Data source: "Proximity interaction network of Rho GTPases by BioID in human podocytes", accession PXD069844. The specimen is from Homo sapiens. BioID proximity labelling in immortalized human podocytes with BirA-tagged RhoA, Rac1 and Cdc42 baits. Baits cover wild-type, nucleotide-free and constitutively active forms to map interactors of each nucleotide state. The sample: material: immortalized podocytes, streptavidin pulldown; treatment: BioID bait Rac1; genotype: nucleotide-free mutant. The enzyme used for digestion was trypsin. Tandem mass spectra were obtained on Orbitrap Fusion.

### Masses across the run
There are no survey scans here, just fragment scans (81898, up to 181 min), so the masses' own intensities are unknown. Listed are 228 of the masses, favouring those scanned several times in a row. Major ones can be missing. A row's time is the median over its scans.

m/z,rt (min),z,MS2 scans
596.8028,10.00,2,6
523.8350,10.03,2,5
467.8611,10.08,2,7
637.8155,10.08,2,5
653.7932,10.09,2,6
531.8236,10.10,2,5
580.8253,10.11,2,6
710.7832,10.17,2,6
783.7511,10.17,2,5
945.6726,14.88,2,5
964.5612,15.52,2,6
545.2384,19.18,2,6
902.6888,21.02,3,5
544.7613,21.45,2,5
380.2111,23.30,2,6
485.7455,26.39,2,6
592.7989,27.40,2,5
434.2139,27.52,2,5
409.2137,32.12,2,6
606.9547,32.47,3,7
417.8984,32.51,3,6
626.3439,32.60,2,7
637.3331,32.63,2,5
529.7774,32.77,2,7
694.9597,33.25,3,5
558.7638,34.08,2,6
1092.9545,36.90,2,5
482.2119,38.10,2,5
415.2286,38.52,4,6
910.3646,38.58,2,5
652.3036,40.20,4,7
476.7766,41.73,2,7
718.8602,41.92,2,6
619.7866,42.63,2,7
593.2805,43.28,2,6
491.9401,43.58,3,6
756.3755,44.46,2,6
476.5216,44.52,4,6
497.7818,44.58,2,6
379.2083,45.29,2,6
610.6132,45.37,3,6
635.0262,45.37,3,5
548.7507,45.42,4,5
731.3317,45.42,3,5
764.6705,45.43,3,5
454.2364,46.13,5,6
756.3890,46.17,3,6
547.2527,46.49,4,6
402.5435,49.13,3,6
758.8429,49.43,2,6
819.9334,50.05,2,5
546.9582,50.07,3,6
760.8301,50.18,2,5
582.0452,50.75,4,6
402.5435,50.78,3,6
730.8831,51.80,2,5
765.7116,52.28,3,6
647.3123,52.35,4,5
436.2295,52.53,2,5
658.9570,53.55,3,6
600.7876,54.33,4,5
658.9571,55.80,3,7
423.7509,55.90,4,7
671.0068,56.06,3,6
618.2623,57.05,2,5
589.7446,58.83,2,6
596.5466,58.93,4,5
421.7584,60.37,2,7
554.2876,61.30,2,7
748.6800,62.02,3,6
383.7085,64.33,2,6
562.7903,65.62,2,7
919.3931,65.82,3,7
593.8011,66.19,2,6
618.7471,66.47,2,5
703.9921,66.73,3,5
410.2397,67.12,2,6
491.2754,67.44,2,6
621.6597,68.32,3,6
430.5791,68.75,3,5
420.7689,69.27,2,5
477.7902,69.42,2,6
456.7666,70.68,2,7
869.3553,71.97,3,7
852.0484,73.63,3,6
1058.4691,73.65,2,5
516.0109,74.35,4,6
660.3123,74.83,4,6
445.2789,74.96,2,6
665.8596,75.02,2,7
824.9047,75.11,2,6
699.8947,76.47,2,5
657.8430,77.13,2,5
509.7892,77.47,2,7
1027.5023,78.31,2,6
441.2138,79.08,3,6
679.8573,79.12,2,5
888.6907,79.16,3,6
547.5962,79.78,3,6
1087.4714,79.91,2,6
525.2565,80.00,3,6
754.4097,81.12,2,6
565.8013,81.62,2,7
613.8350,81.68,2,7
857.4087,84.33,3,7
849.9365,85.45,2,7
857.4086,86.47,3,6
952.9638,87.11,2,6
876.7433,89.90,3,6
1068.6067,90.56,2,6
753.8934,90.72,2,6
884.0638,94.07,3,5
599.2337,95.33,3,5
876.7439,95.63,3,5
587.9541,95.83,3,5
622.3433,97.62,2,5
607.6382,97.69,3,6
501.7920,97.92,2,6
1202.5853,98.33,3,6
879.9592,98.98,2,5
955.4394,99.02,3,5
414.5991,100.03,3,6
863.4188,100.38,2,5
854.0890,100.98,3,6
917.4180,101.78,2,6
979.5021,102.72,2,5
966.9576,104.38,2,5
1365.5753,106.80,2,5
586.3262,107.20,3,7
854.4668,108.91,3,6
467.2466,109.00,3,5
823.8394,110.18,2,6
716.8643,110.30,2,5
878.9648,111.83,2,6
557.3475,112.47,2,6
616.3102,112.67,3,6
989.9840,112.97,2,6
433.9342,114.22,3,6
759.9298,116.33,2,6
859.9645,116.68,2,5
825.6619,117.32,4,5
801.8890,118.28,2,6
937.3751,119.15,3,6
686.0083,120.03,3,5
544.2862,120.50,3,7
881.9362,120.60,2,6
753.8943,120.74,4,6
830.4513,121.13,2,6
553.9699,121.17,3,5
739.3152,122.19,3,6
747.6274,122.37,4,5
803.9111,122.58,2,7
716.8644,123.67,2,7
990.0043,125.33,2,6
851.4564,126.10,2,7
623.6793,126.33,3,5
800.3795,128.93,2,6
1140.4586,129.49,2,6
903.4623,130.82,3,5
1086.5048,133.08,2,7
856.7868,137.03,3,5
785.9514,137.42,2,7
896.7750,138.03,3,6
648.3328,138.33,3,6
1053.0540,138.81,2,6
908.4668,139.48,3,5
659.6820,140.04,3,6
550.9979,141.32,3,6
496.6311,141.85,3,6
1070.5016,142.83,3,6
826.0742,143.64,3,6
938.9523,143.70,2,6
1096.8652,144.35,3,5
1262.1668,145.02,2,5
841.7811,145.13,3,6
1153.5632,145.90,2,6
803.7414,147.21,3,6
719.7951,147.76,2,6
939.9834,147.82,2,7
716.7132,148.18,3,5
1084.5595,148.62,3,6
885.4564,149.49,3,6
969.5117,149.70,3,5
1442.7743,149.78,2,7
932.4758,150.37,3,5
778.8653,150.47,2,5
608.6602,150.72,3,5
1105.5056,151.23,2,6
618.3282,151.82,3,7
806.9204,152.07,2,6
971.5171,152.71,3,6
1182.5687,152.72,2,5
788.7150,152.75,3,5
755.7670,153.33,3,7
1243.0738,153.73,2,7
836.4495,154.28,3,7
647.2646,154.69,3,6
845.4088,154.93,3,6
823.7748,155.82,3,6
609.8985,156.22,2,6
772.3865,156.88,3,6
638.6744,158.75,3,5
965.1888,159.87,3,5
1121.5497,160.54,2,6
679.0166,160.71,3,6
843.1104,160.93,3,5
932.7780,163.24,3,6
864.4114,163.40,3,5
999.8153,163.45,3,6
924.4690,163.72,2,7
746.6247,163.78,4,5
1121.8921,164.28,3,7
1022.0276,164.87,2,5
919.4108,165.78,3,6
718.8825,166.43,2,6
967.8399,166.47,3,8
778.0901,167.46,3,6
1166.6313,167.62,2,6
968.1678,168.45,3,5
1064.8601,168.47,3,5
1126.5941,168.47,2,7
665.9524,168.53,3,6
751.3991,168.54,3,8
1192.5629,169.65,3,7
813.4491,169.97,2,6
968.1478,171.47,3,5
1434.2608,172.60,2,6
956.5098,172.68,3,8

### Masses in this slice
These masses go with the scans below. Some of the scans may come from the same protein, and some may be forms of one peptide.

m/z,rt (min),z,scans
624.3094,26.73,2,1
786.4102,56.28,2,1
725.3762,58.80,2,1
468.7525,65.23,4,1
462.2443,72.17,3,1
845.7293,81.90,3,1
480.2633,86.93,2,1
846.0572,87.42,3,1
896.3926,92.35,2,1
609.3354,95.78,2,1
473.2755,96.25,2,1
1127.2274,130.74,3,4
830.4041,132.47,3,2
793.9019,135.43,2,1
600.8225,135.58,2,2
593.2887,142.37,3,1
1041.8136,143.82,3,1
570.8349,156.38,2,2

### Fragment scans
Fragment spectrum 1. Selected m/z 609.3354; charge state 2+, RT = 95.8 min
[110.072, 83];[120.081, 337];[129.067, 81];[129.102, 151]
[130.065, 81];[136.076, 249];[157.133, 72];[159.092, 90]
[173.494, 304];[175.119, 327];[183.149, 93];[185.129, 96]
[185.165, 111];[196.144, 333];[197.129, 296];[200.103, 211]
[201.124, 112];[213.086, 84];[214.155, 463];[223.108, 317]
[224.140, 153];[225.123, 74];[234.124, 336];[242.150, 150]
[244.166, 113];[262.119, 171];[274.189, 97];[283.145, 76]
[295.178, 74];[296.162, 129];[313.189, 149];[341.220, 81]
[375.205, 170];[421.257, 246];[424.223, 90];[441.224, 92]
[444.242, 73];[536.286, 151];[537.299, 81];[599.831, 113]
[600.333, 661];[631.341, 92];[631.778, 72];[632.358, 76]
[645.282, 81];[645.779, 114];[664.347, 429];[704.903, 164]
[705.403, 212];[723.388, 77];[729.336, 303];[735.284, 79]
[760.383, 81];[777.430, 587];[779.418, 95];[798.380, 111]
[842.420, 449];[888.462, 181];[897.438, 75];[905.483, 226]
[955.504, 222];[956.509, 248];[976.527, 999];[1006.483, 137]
Call: QIAQLQDFVR
Probability: 99%
Annotation: 976.527 [y8], 600.333 [parent-H2O^2], 777.430 [y6], 214.155 [a2], 664.347 [y5], 120.081 [F immonium], 175.119 [y1], 421.257 [y3], 905.483 [y7], 200.103 [internal AQ], 888.462 [y7-NH3], 224.140 [b2-H2O], 536.286 [y4], 242.150 [b2], 313.189 [b3], 296.162 [b3-NH3], 274.189 [y2], 185.129 [internal IA], 779.418 [b7-H2O], 424.223 [b4-NH3], 537.299 [b5-NH3], 225.123 [b2-NH3], 295.178 [b3-H2O], 444.242 [y7-H2O^2], 157.133 [internal IA-CO]

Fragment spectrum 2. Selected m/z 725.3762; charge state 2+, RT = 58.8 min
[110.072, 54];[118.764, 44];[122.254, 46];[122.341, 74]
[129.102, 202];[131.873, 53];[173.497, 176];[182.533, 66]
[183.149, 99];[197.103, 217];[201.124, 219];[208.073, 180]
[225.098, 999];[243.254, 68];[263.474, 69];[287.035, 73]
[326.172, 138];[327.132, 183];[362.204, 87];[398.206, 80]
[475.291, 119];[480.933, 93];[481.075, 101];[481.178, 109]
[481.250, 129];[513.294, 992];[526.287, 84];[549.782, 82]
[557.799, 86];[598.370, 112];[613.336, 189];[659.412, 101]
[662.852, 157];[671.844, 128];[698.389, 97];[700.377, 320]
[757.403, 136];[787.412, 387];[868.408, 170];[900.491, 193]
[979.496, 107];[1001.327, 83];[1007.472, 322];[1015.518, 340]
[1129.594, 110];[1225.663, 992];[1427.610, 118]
Call: SHPLDLSPNVQSR
Probability: 90%
Annotation: 225.098 [b2], 1225.663 [y11], 787.412 [y7], 1015.518 [y9], 700.377 [y6], 201.124 [internal LS], 197.103 [a2], 900.491 [y8], 613.336 [y11^2], 326.172 [internal PLD], 526.287 [internal PLDLS], 398.206 [internal SPNV], 110.072 [H immonium]

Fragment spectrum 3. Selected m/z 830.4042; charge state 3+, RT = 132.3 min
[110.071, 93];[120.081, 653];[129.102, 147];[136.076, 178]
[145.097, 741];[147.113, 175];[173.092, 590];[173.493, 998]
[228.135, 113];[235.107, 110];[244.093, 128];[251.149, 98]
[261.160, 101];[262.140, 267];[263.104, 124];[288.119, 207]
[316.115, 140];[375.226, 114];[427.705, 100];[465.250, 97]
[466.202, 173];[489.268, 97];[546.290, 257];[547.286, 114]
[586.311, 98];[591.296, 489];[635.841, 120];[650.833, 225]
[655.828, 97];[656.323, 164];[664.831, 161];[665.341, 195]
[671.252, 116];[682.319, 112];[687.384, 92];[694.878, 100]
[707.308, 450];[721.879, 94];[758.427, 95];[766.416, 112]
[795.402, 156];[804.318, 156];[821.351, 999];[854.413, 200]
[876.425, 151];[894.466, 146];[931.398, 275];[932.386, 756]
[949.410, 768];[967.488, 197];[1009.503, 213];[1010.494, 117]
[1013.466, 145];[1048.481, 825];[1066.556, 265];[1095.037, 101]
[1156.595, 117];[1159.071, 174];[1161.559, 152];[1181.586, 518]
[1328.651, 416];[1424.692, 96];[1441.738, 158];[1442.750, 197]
Call: TADQTSLHLVDFLVQNC[+58.0055]GNLDK
Probability: 99%
Annotation: 821.351 [y7], 1048.481 [y9], 949.410 [y8], 932.386 [y8-NH3], 145.097 [a2], 120.081 [F immonium], 173.092 [b2], 1181.586 [b11], 591.296 [b11^2], 707.308 [y6], 1328.651 [b12], 931.398 [y8-H2O], 262.140 [y2], 1066.556 [b10], 546.290 [y5], 288.119 [b3], 854.413 [b8], 1442.750 [b13 13C], 967.488 [b9], 147.113 [y1], 1159.071 [y20^2], 466.202 [y8-H2O^2], 656.323 [b12-NH3^2], 664.831 [b12^2], 1441.738 [b13], 804.318 [y7-NH3], 1161.559 [y10], 129.102 [y1-H2O], 244.093 [internal DQ], 263.104 [internal DF], 375.226 [y3], 228.135 [internal VQ], 235.107 [internal DF-CO], 261.160 [internal FL], 427.705 [b8^2], 251.149 [internal LH], 489.268 [y4], 655.828 [b12-H2O^2], 465.250 [internal HLVD], 110.071 [H immonium]

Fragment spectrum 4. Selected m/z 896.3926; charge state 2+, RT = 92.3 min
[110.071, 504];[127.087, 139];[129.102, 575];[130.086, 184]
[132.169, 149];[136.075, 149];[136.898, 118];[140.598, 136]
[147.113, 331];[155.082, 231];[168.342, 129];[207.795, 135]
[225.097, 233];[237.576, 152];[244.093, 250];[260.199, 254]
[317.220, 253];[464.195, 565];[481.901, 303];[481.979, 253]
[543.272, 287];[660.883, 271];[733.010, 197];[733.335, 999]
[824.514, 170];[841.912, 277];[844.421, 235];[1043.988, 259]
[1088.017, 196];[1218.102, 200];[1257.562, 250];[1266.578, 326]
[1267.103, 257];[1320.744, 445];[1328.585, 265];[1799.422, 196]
Call: YYHAQC[+58.0055]NFFQDGLK
Probability: 90%
Annotation: 733.335 [y12^2], 129.102 [y1-H2O], 464.195 [b3], 110.071 [H immonium], 147.113 [y1], 260.199 [y2], 317.220 [y3], 244.093 [internal QD], 1257.562 [y10], 130.086 [y1-NH3], 136.075 [Y immonium]

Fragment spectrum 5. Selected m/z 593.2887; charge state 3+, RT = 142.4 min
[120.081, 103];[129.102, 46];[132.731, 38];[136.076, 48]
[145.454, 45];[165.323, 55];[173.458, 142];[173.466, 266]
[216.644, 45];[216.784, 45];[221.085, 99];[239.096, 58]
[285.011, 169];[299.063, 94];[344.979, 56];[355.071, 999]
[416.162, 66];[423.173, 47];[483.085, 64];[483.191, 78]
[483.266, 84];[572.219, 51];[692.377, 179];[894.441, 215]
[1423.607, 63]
Call: NWDVNAALSDFEQLR
Probability: 60%
Annotation: 894.441 [y7], 692.377 [y5], 120.081 [F immonium], 416.162 [b3]

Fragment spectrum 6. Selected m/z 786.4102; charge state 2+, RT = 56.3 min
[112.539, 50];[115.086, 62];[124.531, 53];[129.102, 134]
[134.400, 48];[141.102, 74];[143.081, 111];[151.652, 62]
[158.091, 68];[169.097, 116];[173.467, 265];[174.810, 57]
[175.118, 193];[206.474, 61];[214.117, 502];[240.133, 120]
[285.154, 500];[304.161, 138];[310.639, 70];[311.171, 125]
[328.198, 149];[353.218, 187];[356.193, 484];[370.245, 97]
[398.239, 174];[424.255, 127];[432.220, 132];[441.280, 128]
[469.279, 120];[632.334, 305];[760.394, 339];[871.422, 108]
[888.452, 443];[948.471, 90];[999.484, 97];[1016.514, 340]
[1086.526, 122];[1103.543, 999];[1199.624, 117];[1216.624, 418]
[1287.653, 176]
Call: AAAAALSQQQSLQER
Probability: 99%
Annotation: 1103.543 [y9], 214.117 [b3], 285.154 [b4], 356.193 [b5], 888.452 [y7], 1216.624 [y10], 1016.514 [y8], 760.394 [y6], 632.334 [y5], 175.118 [y1], 1287.653 [y11], 328.198 [a5], 304.161 [y2], 432.220 [y3], 441.280 [a6], 1086.526 [y9-NH3], 469.279 [b6], 143.081 [b2], 871.422 [y7-NH3], 999.484 [y8-NH3], 158.091 [y1-NH3], 115.086 [a2]

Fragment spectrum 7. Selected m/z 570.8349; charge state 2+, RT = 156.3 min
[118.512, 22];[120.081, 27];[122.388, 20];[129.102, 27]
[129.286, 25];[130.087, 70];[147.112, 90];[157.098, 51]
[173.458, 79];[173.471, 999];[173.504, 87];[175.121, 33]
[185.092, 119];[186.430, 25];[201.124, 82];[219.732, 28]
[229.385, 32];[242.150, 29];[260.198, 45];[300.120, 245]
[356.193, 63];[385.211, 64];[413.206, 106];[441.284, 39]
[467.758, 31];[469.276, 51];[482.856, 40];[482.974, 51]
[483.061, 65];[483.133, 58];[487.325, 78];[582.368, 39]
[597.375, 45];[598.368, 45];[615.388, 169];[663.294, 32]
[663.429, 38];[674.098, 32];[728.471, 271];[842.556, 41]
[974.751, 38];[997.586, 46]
Call: [+27.9949]-GVDLLQNLIK
Probability: 85%
Annotation: 728.471 [y6], 300.120 [b3], 615.388 [y5], 185.092 [b2], 413.206 [b4], 147.112 [y1], 487.325 [y4], 130.087 [y1-NH3], 385.211 [a4], 356.193 [internal LQN], 157.098 [a2], 469.276 [internal LLQN], 260.198 [y2], 129.102 [y1-H2O]

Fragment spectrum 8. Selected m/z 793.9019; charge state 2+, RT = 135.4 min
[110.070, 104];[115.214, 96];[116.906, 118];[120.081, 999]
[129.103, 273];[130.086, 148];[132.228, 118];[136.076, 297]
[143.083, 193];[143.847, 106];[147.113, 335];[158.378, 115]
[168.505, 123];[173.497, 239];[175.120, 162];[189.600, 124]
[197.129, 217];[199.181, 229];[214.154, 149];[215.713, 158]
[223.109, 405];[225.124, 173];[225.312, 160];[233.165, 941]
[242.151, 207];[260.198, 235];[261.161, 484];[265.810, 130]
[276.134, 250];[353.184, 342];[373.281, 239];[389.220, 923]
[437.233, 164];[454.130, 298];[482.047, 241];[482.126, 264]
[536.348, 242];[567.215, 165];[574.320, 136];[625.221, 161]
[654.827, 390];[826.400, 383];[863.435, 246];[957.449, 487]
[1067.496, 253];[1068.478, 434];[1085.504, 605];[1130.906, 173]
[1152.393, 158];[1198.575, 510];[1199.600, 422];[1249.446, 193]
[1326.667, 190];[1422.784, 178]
Call: LFQLQMC[+58.0055]EYLIK
Probability: 99%
Annotation: 120.081 [F immonium], 233.165 [a2], 389.220 [b3], 1085.504 [y8], 1198.575 [y9], 957.449 [y7], 261.161 [b2], 1068.478 [y8-NH3], 654.827 [y10-H2O^2], 826.400 [y6], 147.113 [y1], 454.130 [internal C[+58.0055]EY], 136.076 [Y immonium], 129.103 [y1-H2O], 1067.496 [y8-H2O], 276.134 [internal FQ], 536.348 [y4], 373.281 [y3], 260.198 [y2], 242.151 [internal QL], 1326.667 [y10], 567.215 [internal C[+58.0055]EYL], 214.154 [internal QL-CO], 130.086 [y1-NH3]

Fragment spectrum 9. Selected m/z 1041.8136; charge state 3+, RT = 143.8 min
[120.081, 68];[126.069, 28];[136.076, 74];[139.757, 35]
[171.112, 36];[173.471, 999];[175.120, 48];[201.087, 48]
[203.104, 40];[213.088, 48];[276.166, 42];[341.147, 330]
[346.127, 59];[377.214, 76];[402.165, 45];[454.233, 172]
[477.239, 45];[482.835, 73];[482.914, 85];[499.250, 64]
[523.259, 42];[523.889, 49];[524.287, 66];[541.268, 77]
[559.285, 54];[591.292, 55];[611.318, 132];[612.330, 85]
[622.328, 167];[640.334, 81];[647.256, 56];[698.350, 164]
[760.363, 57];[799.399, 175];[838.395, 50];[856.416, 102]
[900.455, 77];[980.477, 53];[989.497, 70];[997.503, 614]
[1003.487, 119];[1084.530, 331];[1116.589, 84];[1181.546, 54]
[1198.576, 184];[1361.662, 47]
Call: PDQISVSEFIAETTEDYNSPTTSSFTTR
Probability: 98%
Annotation: 997.503 [y9], 1084.530 [y10], 341.147 [b3], 1198.576 [y11], 799.399 [y7], 454.233 [b4], 622.328 [b6-H2O], 698.350 [y6], 611.318 [y5], 1003.487 [b9], 856.416 [b8], 640.334 [b6], 900.455 [y8], 541.268 [b5], 377.214 [y3], 136.076 [Y immonium], 120.081 [F immonium], 524.287 [y4], 499.250 [y9^2], 346.127 [internal TED], 1181.546 [y11-NH3], 980.477 [y9-NH3], 838.395 [b8-H2O], 213.088 [b2], 175.120 [y1], 201.087 [internal AE], 477.239 [internal SEFI], 276.166 [y2], 523.259 [b5-H2O], 203.104 [internal TT]

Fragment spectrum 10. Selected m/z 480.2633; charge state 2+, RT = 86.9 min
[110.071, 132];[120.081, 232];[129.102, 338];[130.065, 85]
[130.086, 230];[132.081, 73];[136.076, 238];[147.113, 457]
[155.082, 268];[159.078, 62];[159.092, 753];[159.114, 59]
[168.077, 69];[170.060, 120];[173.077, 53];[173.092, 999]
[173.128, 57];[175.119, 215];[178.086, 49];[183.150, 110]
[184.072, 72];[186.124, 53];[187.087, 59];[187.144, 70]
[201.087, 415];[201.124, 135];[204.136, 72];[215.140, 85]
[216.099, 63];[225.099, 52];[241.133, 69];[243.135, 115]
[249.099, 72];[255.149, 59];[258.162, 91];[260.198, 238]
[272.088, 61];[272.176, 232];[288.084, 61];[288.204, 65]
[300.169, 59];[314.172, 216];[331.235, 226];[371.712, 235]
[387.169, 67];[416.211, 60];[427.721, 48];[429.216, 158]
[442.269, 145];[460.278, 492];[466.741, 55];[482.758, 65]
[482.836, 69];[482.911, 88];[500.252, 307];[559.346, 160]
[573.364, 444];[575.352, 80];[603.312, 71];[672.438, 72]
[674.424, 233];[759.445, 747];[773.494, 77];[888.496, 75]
Call: AEWIEAIK
Probability: 99%
Annotation: 173.092 [a2], 159.092 [W immonium], 759.445 [y6], 460.278 [y4], 147.113 [y1], 573.364 [y5], 201.087 [b2], 129.102 [y1-H2O], 500.252 [b4], 260.198 [y2], 371.712 [y6-NH3^2], 272.176 [internal WI-CO], 130.086 [y1-NH3], 331.235 [y3], 314.172 [internal IEA], 429.216 [internal EWI], 442.269 [y4-H2O], 243.135 [internal IE], 215.140 [internal IE-CO], 888.496 [y7], 387.169 [b3], 300.169 [internal WI]

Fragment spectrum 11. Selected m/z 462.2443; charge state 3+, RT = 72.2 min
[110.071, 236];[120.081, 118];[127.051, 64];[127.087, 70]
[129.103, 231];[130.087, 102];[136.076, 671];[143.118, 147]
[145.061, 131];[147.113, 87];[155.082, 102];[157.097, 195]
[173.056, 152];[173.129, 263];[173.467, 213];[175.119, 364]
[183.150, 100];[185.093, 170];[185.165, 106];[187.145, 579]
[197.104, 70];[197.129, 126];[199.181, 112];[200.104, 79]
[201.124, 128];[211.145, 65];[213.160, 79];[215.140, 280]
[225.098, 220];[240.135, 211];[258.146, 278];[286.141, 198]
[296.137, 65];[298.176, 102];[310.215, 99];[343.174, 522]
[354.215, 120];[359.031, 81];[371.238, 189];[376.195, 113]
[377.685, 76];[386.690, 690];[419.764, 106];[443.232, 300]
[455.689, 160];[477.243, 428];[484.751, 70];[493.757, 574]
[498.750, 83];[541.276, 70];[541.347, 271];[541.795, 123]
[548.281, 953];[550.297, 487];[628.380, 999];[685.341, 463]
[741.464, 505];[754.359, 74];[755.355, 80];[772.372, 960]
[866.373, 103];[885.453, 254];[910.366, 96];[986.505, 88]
Call: N[+0.9840]GILTISHATSNR
Probability: 98%
Annotation: 772.372 [y7], 548.281 [y5], 386.690 [y7^2], 187.145 [internal LT-CO], 493.757 [y9^2], 343.174 [y6^2], 550.297 [y10^2], 685.341 [y6], 477.243 [y4], 175.119 [y1], 443.232 [y8^2], 215.140 [internal LT], 258.146 [a3], 173.129 [internal IS-CO], 885.453 [y8], 110.071 [H immonium], 225.098 [internal SH], 286.141 [b3], 173.056 [b2], 145.061 [a2], 201.124 [internal IS], 197.129 [internal LT-H2O], 376.195 [y3], 986.505 [y9], 377.685 [y7-H2O^2], 754.359 [y7-H2O], 484.751 [y9-H2O^2], 197.104 [internal SH-CO], 296.137 [internal SHA]

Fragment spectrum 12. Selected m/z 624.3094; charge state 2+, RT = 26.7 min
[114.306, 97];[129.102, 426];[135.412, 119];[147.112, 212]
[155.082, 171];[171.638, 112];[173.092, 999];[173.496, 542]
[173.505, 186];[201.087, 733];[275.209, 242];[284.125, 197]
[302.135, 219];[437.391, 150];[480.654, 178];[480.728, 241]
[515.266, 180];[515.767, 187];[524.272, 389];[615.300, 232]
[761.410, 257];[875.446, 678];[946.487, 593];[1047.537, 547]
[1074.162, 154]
Call: AETANEEEVKK
Probability: 99%
Annotation: 173.092 [a2], 201.087 [b2], 875.446 [y7], 946.487 [y8], 1047.537 [y9], 129.102 [y1-H2O], 524.272 [y9^2], 761.410 [y6], 275.209 [y2], 615.300 [parent-H2O^2], 302.135 [b3], 147.112 [y1], 284.125 [b3-H2O], 515.767 [y9-H2O^2 13C], 515.266 [y9-H2O^2]

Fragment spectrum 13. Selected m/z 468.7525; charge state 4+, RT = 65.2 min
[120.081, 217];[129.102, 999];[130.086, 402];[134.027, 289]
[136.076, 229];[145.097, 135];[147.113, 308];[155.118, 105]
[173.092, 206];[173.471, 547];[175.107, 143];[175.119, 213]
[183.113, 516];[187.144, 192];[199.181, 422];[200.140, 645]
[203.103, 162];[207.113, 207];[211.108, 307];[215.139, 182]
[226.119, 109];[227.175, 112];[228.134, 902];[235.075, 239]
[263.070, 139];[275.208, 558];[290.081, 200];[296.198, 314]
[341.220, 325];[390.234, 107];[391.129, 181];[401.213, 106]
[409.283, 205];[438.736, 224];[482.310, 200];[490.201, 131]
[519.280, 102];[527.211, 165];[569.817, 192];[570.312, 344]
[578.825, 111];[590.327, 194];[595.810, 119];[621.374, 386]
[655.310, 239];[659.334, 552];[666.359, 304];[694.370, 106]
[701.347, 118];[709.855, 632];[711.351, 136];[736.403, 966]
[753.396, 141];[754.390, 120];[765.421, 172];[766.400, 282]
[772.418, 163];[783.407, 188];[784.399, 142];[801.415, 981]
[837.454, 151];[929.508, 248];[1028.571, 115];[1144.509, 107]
Call: LNLLTC[+58.0055]QVKPNAEDKK
Probability: 99%
Annotation: 129.102 [y1-H2O], 801.415 [y7], 228.134 [b2], 200.140 [a2], 709.855 [y12^2], 275.208 [y2], 659.334 [y11^2], 199.181 [internal LL-CO], 130.086 [y1-NH3], 570.312 [y10-NH3^2], 341.220 [b3], 147.113 [y1], 211.108 [b2-NH3], 766.400 [y13^2], 929.508 [y8], 235.075 [internal TC[+58.0055]-CO], 655.310 [internal PNAEDK], 290.081 [internal C[+58.0055]Q], 569.817 [y10-H2O^2], 187.144 [internal LT-CO], 783.407 [y7-H2O], 215.139 [internal LT], 391.129 [internal TC[+58.0055]Q], 527.211 [internal PNAED], 784.399 [y7-NH3], 263.070 [internal TC[+58.0055]], 490.201 [internal TC[+58.0055]QV], 701.347 [y12-NH3^2], 1028.571 [y9], 227.175 [internal LL], 578.825 [y10^2], 390.234 [y3], 401.213 [y7^2], 519.280 [y4]

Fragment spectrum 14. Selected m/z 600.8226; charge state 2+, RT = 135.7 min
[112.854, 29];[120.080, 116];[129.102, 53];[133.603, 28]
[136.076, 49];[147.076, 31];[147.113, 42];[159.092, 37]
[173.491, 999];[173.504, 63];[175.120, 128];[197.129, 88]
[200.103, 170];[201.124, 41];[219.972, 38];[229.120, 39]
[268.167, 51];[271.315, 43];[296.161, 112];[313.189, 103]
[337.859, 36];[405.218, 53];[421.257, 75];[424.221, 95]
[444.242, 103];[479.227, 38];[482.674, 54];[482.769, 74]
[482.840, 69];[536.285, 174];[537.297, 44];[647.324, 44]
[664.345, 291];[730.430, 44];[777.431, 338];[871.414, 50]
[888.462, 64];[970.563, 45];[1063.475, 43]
Relative to scan 1, the neutral mass is about 17.03 Da lighter. Shared peaks include that scan's y1, y3, y4, y5 and y6. Moved by the same mass: scan 1's b3 to 296.161.
Call: [-17.0265]-QIAQLQDFVR
Probability: 99%
Annotation: 777.431 [y6], 664.345 [y5], 536.285 [y4], 200.103 [internal AQ], 175.120 [y1], 120.080 [F immonium], 296.161 [b3], 444.242 [y7-H2O^2], 313.189 [internal IAQ], 424.221 [b4], 197.129 [a2], 421.257 [y3], 888.462 [y7-NH3], 268.167 [a3]

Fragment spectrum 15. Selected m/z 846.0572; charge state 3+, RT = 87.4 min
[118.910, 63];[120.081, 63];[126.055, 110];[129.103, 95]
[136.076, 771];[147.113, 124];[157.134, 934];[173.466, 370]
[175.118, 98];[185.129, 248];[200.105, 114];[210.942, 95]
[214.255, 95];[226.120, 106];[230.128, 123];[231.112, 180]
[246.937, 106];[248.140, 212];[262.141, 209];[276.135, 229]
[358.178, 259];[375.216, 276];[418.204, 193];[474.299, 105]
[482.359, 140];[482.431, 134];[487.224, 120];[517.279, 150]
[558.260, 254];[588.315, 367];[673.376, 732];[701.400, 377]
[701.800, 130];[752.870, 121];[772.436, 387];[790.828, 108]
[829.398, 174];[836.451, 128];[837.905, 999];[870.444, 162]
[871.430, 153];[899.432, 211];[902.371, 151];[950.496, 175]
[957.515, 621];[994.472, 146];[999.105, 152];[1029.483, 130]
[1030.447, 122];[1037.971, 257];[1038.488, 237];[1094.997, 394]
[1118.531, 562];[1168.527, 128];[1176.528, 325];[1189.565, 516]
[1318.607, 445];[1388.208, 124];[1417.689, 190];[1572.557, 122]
Call: AIYNSGQDHVQN[+0.9840]EENYAQVLDK
Probability: 65%
Lower-ranked matches: AIYNSGQDHVQ[+0.9840]NEENYAQVLDK, 10%; AIYNSGQ[+0.9840]DHVQNEENYAQVLDK, 5%
Positional isomers that this scan does not fully resolve.
Annotation under the best match: 157.134 [a2], 136.076 [Y immonium], 1094.997 [y19^2], 1176.528 [y20^2], 1037.971 [y18^2], 185.129 [b2], 262.141 [y2], 950.496 [y8], 994.472 [y17^2], 836.451 [y7], 147.113 [y1], 474.299 [y4], 129.103 [y1-H2O]

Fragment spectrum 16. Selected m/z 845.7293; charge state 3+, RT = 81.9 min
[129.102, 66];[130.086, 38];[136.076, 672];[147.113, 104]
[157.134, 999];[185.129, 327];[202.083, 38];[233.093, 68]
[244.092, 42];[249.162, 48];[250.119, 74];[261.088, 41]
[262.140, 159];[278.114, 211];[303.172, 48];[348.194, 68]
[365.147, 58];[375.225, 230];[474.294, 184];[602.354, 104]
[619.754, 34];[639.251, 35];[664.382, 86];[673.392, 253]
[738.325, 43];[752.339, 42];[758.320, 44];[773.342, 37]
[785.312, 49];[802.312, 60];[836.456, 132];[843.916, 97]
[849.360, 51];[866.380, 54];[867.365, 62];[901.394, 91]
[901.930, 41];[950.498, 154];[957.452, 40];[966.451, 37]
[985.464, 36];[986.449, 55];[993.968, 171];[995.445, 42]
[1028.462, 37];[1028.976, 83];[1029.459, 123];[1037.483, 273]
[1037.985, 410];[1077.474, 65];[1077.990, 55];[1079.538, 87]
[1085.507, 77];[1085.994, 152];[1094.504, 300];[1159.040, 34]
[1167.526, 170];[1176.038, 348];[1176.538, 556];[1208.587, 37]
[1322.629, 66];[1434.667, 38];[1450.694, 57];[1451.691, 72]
Call: AIYNSGQDHVQNEENYAQVLDK
Probability: 99%
Annotation: 157.134 [a2], 136.076 [Y immonium], 1176.538 [y20^2 13C], 1037.985 [y18^2 13C], 1176.038 [y20^2], 185.129 [b2], 1094.504 [y19^2], 1037.483 [y18^2], 673.392 [y6], 375.225 [y3], 278.114 [internal YN], 474.294 [y4], 993.968 [y17^2], 1167.526 [y20-NH3^2], 262.140 [y2], 950.498 [y8], 1085.994 [y19-NH3^2], 836.456 [y7], 602.354 [y5], 147.113 [y1], 843.916 [y14^2], 1079.538 [y9], 1028.976 [y18-NH3^2], 1085.507 [b10], 250.119 [internal YN-CO], 1451.691 [y12 13C], 348.194 [b3], 129.102 [y1-H2O], 1322.629 [y11], 365.147 [internal YNS], 1450.694 [y12], 244.092 [internal QD], 202.083 [internal NS], 130.086 [y1-NH3], 1208.587 [y10]

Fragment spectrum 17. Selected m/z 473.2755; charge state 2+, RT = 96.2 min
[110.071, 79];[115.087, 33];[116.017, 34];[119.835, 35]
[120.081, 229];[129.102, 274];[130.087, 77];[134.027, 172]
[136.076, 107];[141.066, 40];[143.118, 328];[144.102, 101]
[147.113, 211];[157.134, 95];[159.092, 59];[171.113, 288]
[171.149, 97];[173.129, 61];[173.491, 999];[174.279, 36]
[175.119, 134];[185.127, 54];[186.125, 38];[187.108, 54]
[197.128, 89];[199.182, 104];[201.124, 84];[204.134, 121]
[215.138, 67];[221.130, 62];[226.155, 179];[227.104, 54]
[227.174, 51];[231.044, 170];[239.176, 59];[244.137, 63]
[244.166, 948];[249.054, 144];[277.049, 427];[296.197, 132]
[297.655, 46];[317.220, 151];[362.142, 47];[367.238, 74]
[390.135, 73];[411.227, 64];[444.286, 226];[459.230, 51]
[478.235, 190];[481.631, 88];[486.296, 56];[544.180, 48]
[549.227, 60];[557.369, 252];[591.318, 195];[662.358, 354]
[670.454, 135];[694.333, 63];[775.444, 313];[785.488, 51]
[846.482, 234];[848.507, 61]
Call: VALALC[+58.0055]LGK
Probability: 99%
Annotation: 662.358 [y6], 143.118 [a2], 775.444 [y7], 171.113 [b2], 129.102 [y1-H2O], 846.482 [y8], 147.113 [y1], 591.318 [y5], 478.235 [y4], 317.220 [y3], 204.134 [y2], 130.087 [y1-NH3], 187.108 [y2-NH3], 459.230 [internal LALC[+58.0055]], 186.125 [y2-H2O]

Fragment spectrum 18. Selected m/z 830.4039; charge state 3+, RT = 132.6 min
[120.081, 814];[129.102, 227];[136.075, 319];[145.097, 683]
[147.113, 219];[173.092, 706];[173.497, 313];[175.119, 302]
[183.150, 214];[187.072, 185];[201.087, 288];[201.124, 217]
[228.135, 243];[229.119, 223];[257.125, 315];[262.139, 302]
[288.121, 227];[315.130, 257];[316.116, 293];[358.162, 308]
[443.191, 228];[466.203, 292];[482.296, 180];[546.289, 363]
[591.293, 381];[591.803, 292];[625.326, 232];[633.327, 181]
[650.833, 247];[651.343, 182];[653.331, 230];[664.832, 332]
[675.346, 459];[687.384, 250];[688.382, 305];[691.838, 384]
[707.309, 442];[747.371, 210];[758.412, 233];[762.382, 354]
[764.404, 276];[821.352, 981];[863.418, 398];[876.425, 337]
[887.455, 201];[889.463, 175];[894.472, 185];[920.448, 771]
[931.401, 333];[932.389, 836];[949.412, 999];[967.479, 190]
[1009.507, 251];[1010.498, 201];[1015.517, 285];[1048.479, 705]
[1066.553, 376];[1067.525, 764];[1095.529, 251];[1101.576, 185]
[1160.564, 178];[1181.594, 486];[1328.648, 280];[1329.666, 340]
The same precursor as scan 3 and at about the same time. Recurring here: that scan's b12^2, y1, y2, y5, y6, y7, y8 and y9.
Call: TADQTSLHLVDFLVQNC[+58.0055]GNLDK
Probability: 99%
Annotation: 949.412 [y8], 821.352 [y7], 932.389 [y8-NH3], 120.081 [F immonium], 173.092 [b2], 1048.479 [y9], 145.097 [a2], 1181.594 [b11], 707.309 [y6], 591.293 [b11^2], 1066.553 [b10], 546.289 [y5], 762.382 [b14-NH3^2], 931.401 [y8-H2O], 664.832 [b12^2], 262.139 [y2], 466.203 [y8-H2O^2], 1328.648 [b12], 315.130 [internal ADQ], 228.135 [internal VQ], 129.102 [y1-H2O], 288.121 [b3], 229.119 [internal LD], 147.113 [y1], 201.124 [internal SL], 967.479 [b9], 187.072 [internal AD]

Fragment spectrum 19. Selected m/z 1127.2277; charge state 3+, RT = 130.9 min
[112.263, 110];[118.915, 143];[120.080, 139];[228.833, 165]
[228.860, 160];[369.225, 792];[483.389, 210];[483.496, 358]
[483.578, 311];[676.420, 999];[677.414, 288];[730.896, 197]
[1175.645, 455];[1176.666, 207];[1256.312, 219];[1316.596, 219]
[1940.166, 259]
Call: LSYGAFTNQIFVSTSTDSPTSPTTEAPPLPPR
Probability: 60%
Annotation: 676.420 [y6], 369.225 [y3], 1175.645 [y11], 730.896 [y14^2], 120.080 [F immonium]

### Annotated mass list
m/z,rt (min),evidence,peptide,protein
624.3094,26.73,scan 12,AETANEEEVKK,ABCE1
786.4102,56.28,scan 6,AAAAALSQQQSLQER,CACTIN
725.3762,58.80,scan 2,SHPLDLSPNVQSR,ASAP1
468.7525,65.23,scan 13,LNLLTC[+58.0055]QVKPNAEDKK,ASAP1
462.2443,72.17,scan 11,N[+0.9840]GILTISHATSNR,ASAP1
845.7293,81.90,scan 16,AIYNSGQDHVQNEENYAQVLDK,ASAP1
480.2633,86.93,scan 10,AEWIEAIK,PLEK2
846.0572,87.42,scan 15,AIYNSGQDHVQN[+0.9840]EENYAQVLDK (site uncertain),ASAP1
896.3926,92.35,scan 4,YYHAQC[+58.0055]NFFQDGLK,ASAP1
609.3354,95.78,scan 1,QIAQLQDFVR,STX5
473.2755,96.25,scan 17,VALALC[+58.0055]LGK,ABCE1
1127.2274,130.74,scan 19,LSYGAFTNQIFVSTSTDSPTSPTTEAPPLPPR (uncertain),"ASAP1, if the peptide is right"
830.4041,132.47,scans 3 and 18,TADQTSLHLVDFLVQNC[+58.0055]GNLDK,ASAP1
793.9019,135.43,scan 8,LFQLQMC[+58.0055]EYLIK,ASAP1
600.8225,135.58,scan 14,[-17.0265]-QIAQLQDFVR,STX5
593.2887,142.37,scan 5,NWDVNAALSDFEQLR (uncertain),"OTUD7B, if the peptide is right"
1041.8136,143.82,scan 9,PDQISVSEFIAETTEDYNSPTTSSFTTR,ASAP1
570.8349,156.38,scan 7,[+27.9949]-GVDLLQNLIK,ASAP1 (or a close relative)

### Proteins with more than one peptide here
- Scans 2, 3, 4, 7, 8, 9, 11, 13, 15, 16 and 18: 9 peptides of Arf-GAP with SH3 domain, ANK repeat and PH domain-containing protein 1 (ASAP1, Q9ULH1). These scans cover residues 22-49, 80-101, 213-224, 233-256, 351-363, 368-383, 611-632 and 1021-1033 of its 1129 residues. 1 of the peptides could also come from a close relative. Scan 19 may belong here too.
- Scans 12 and 17: 2 peptides of ATP-binding cassette sub-family E member 1 (ABCE1, P61221). These scans cover residues 334-344 and 470-478 of its 599 residues.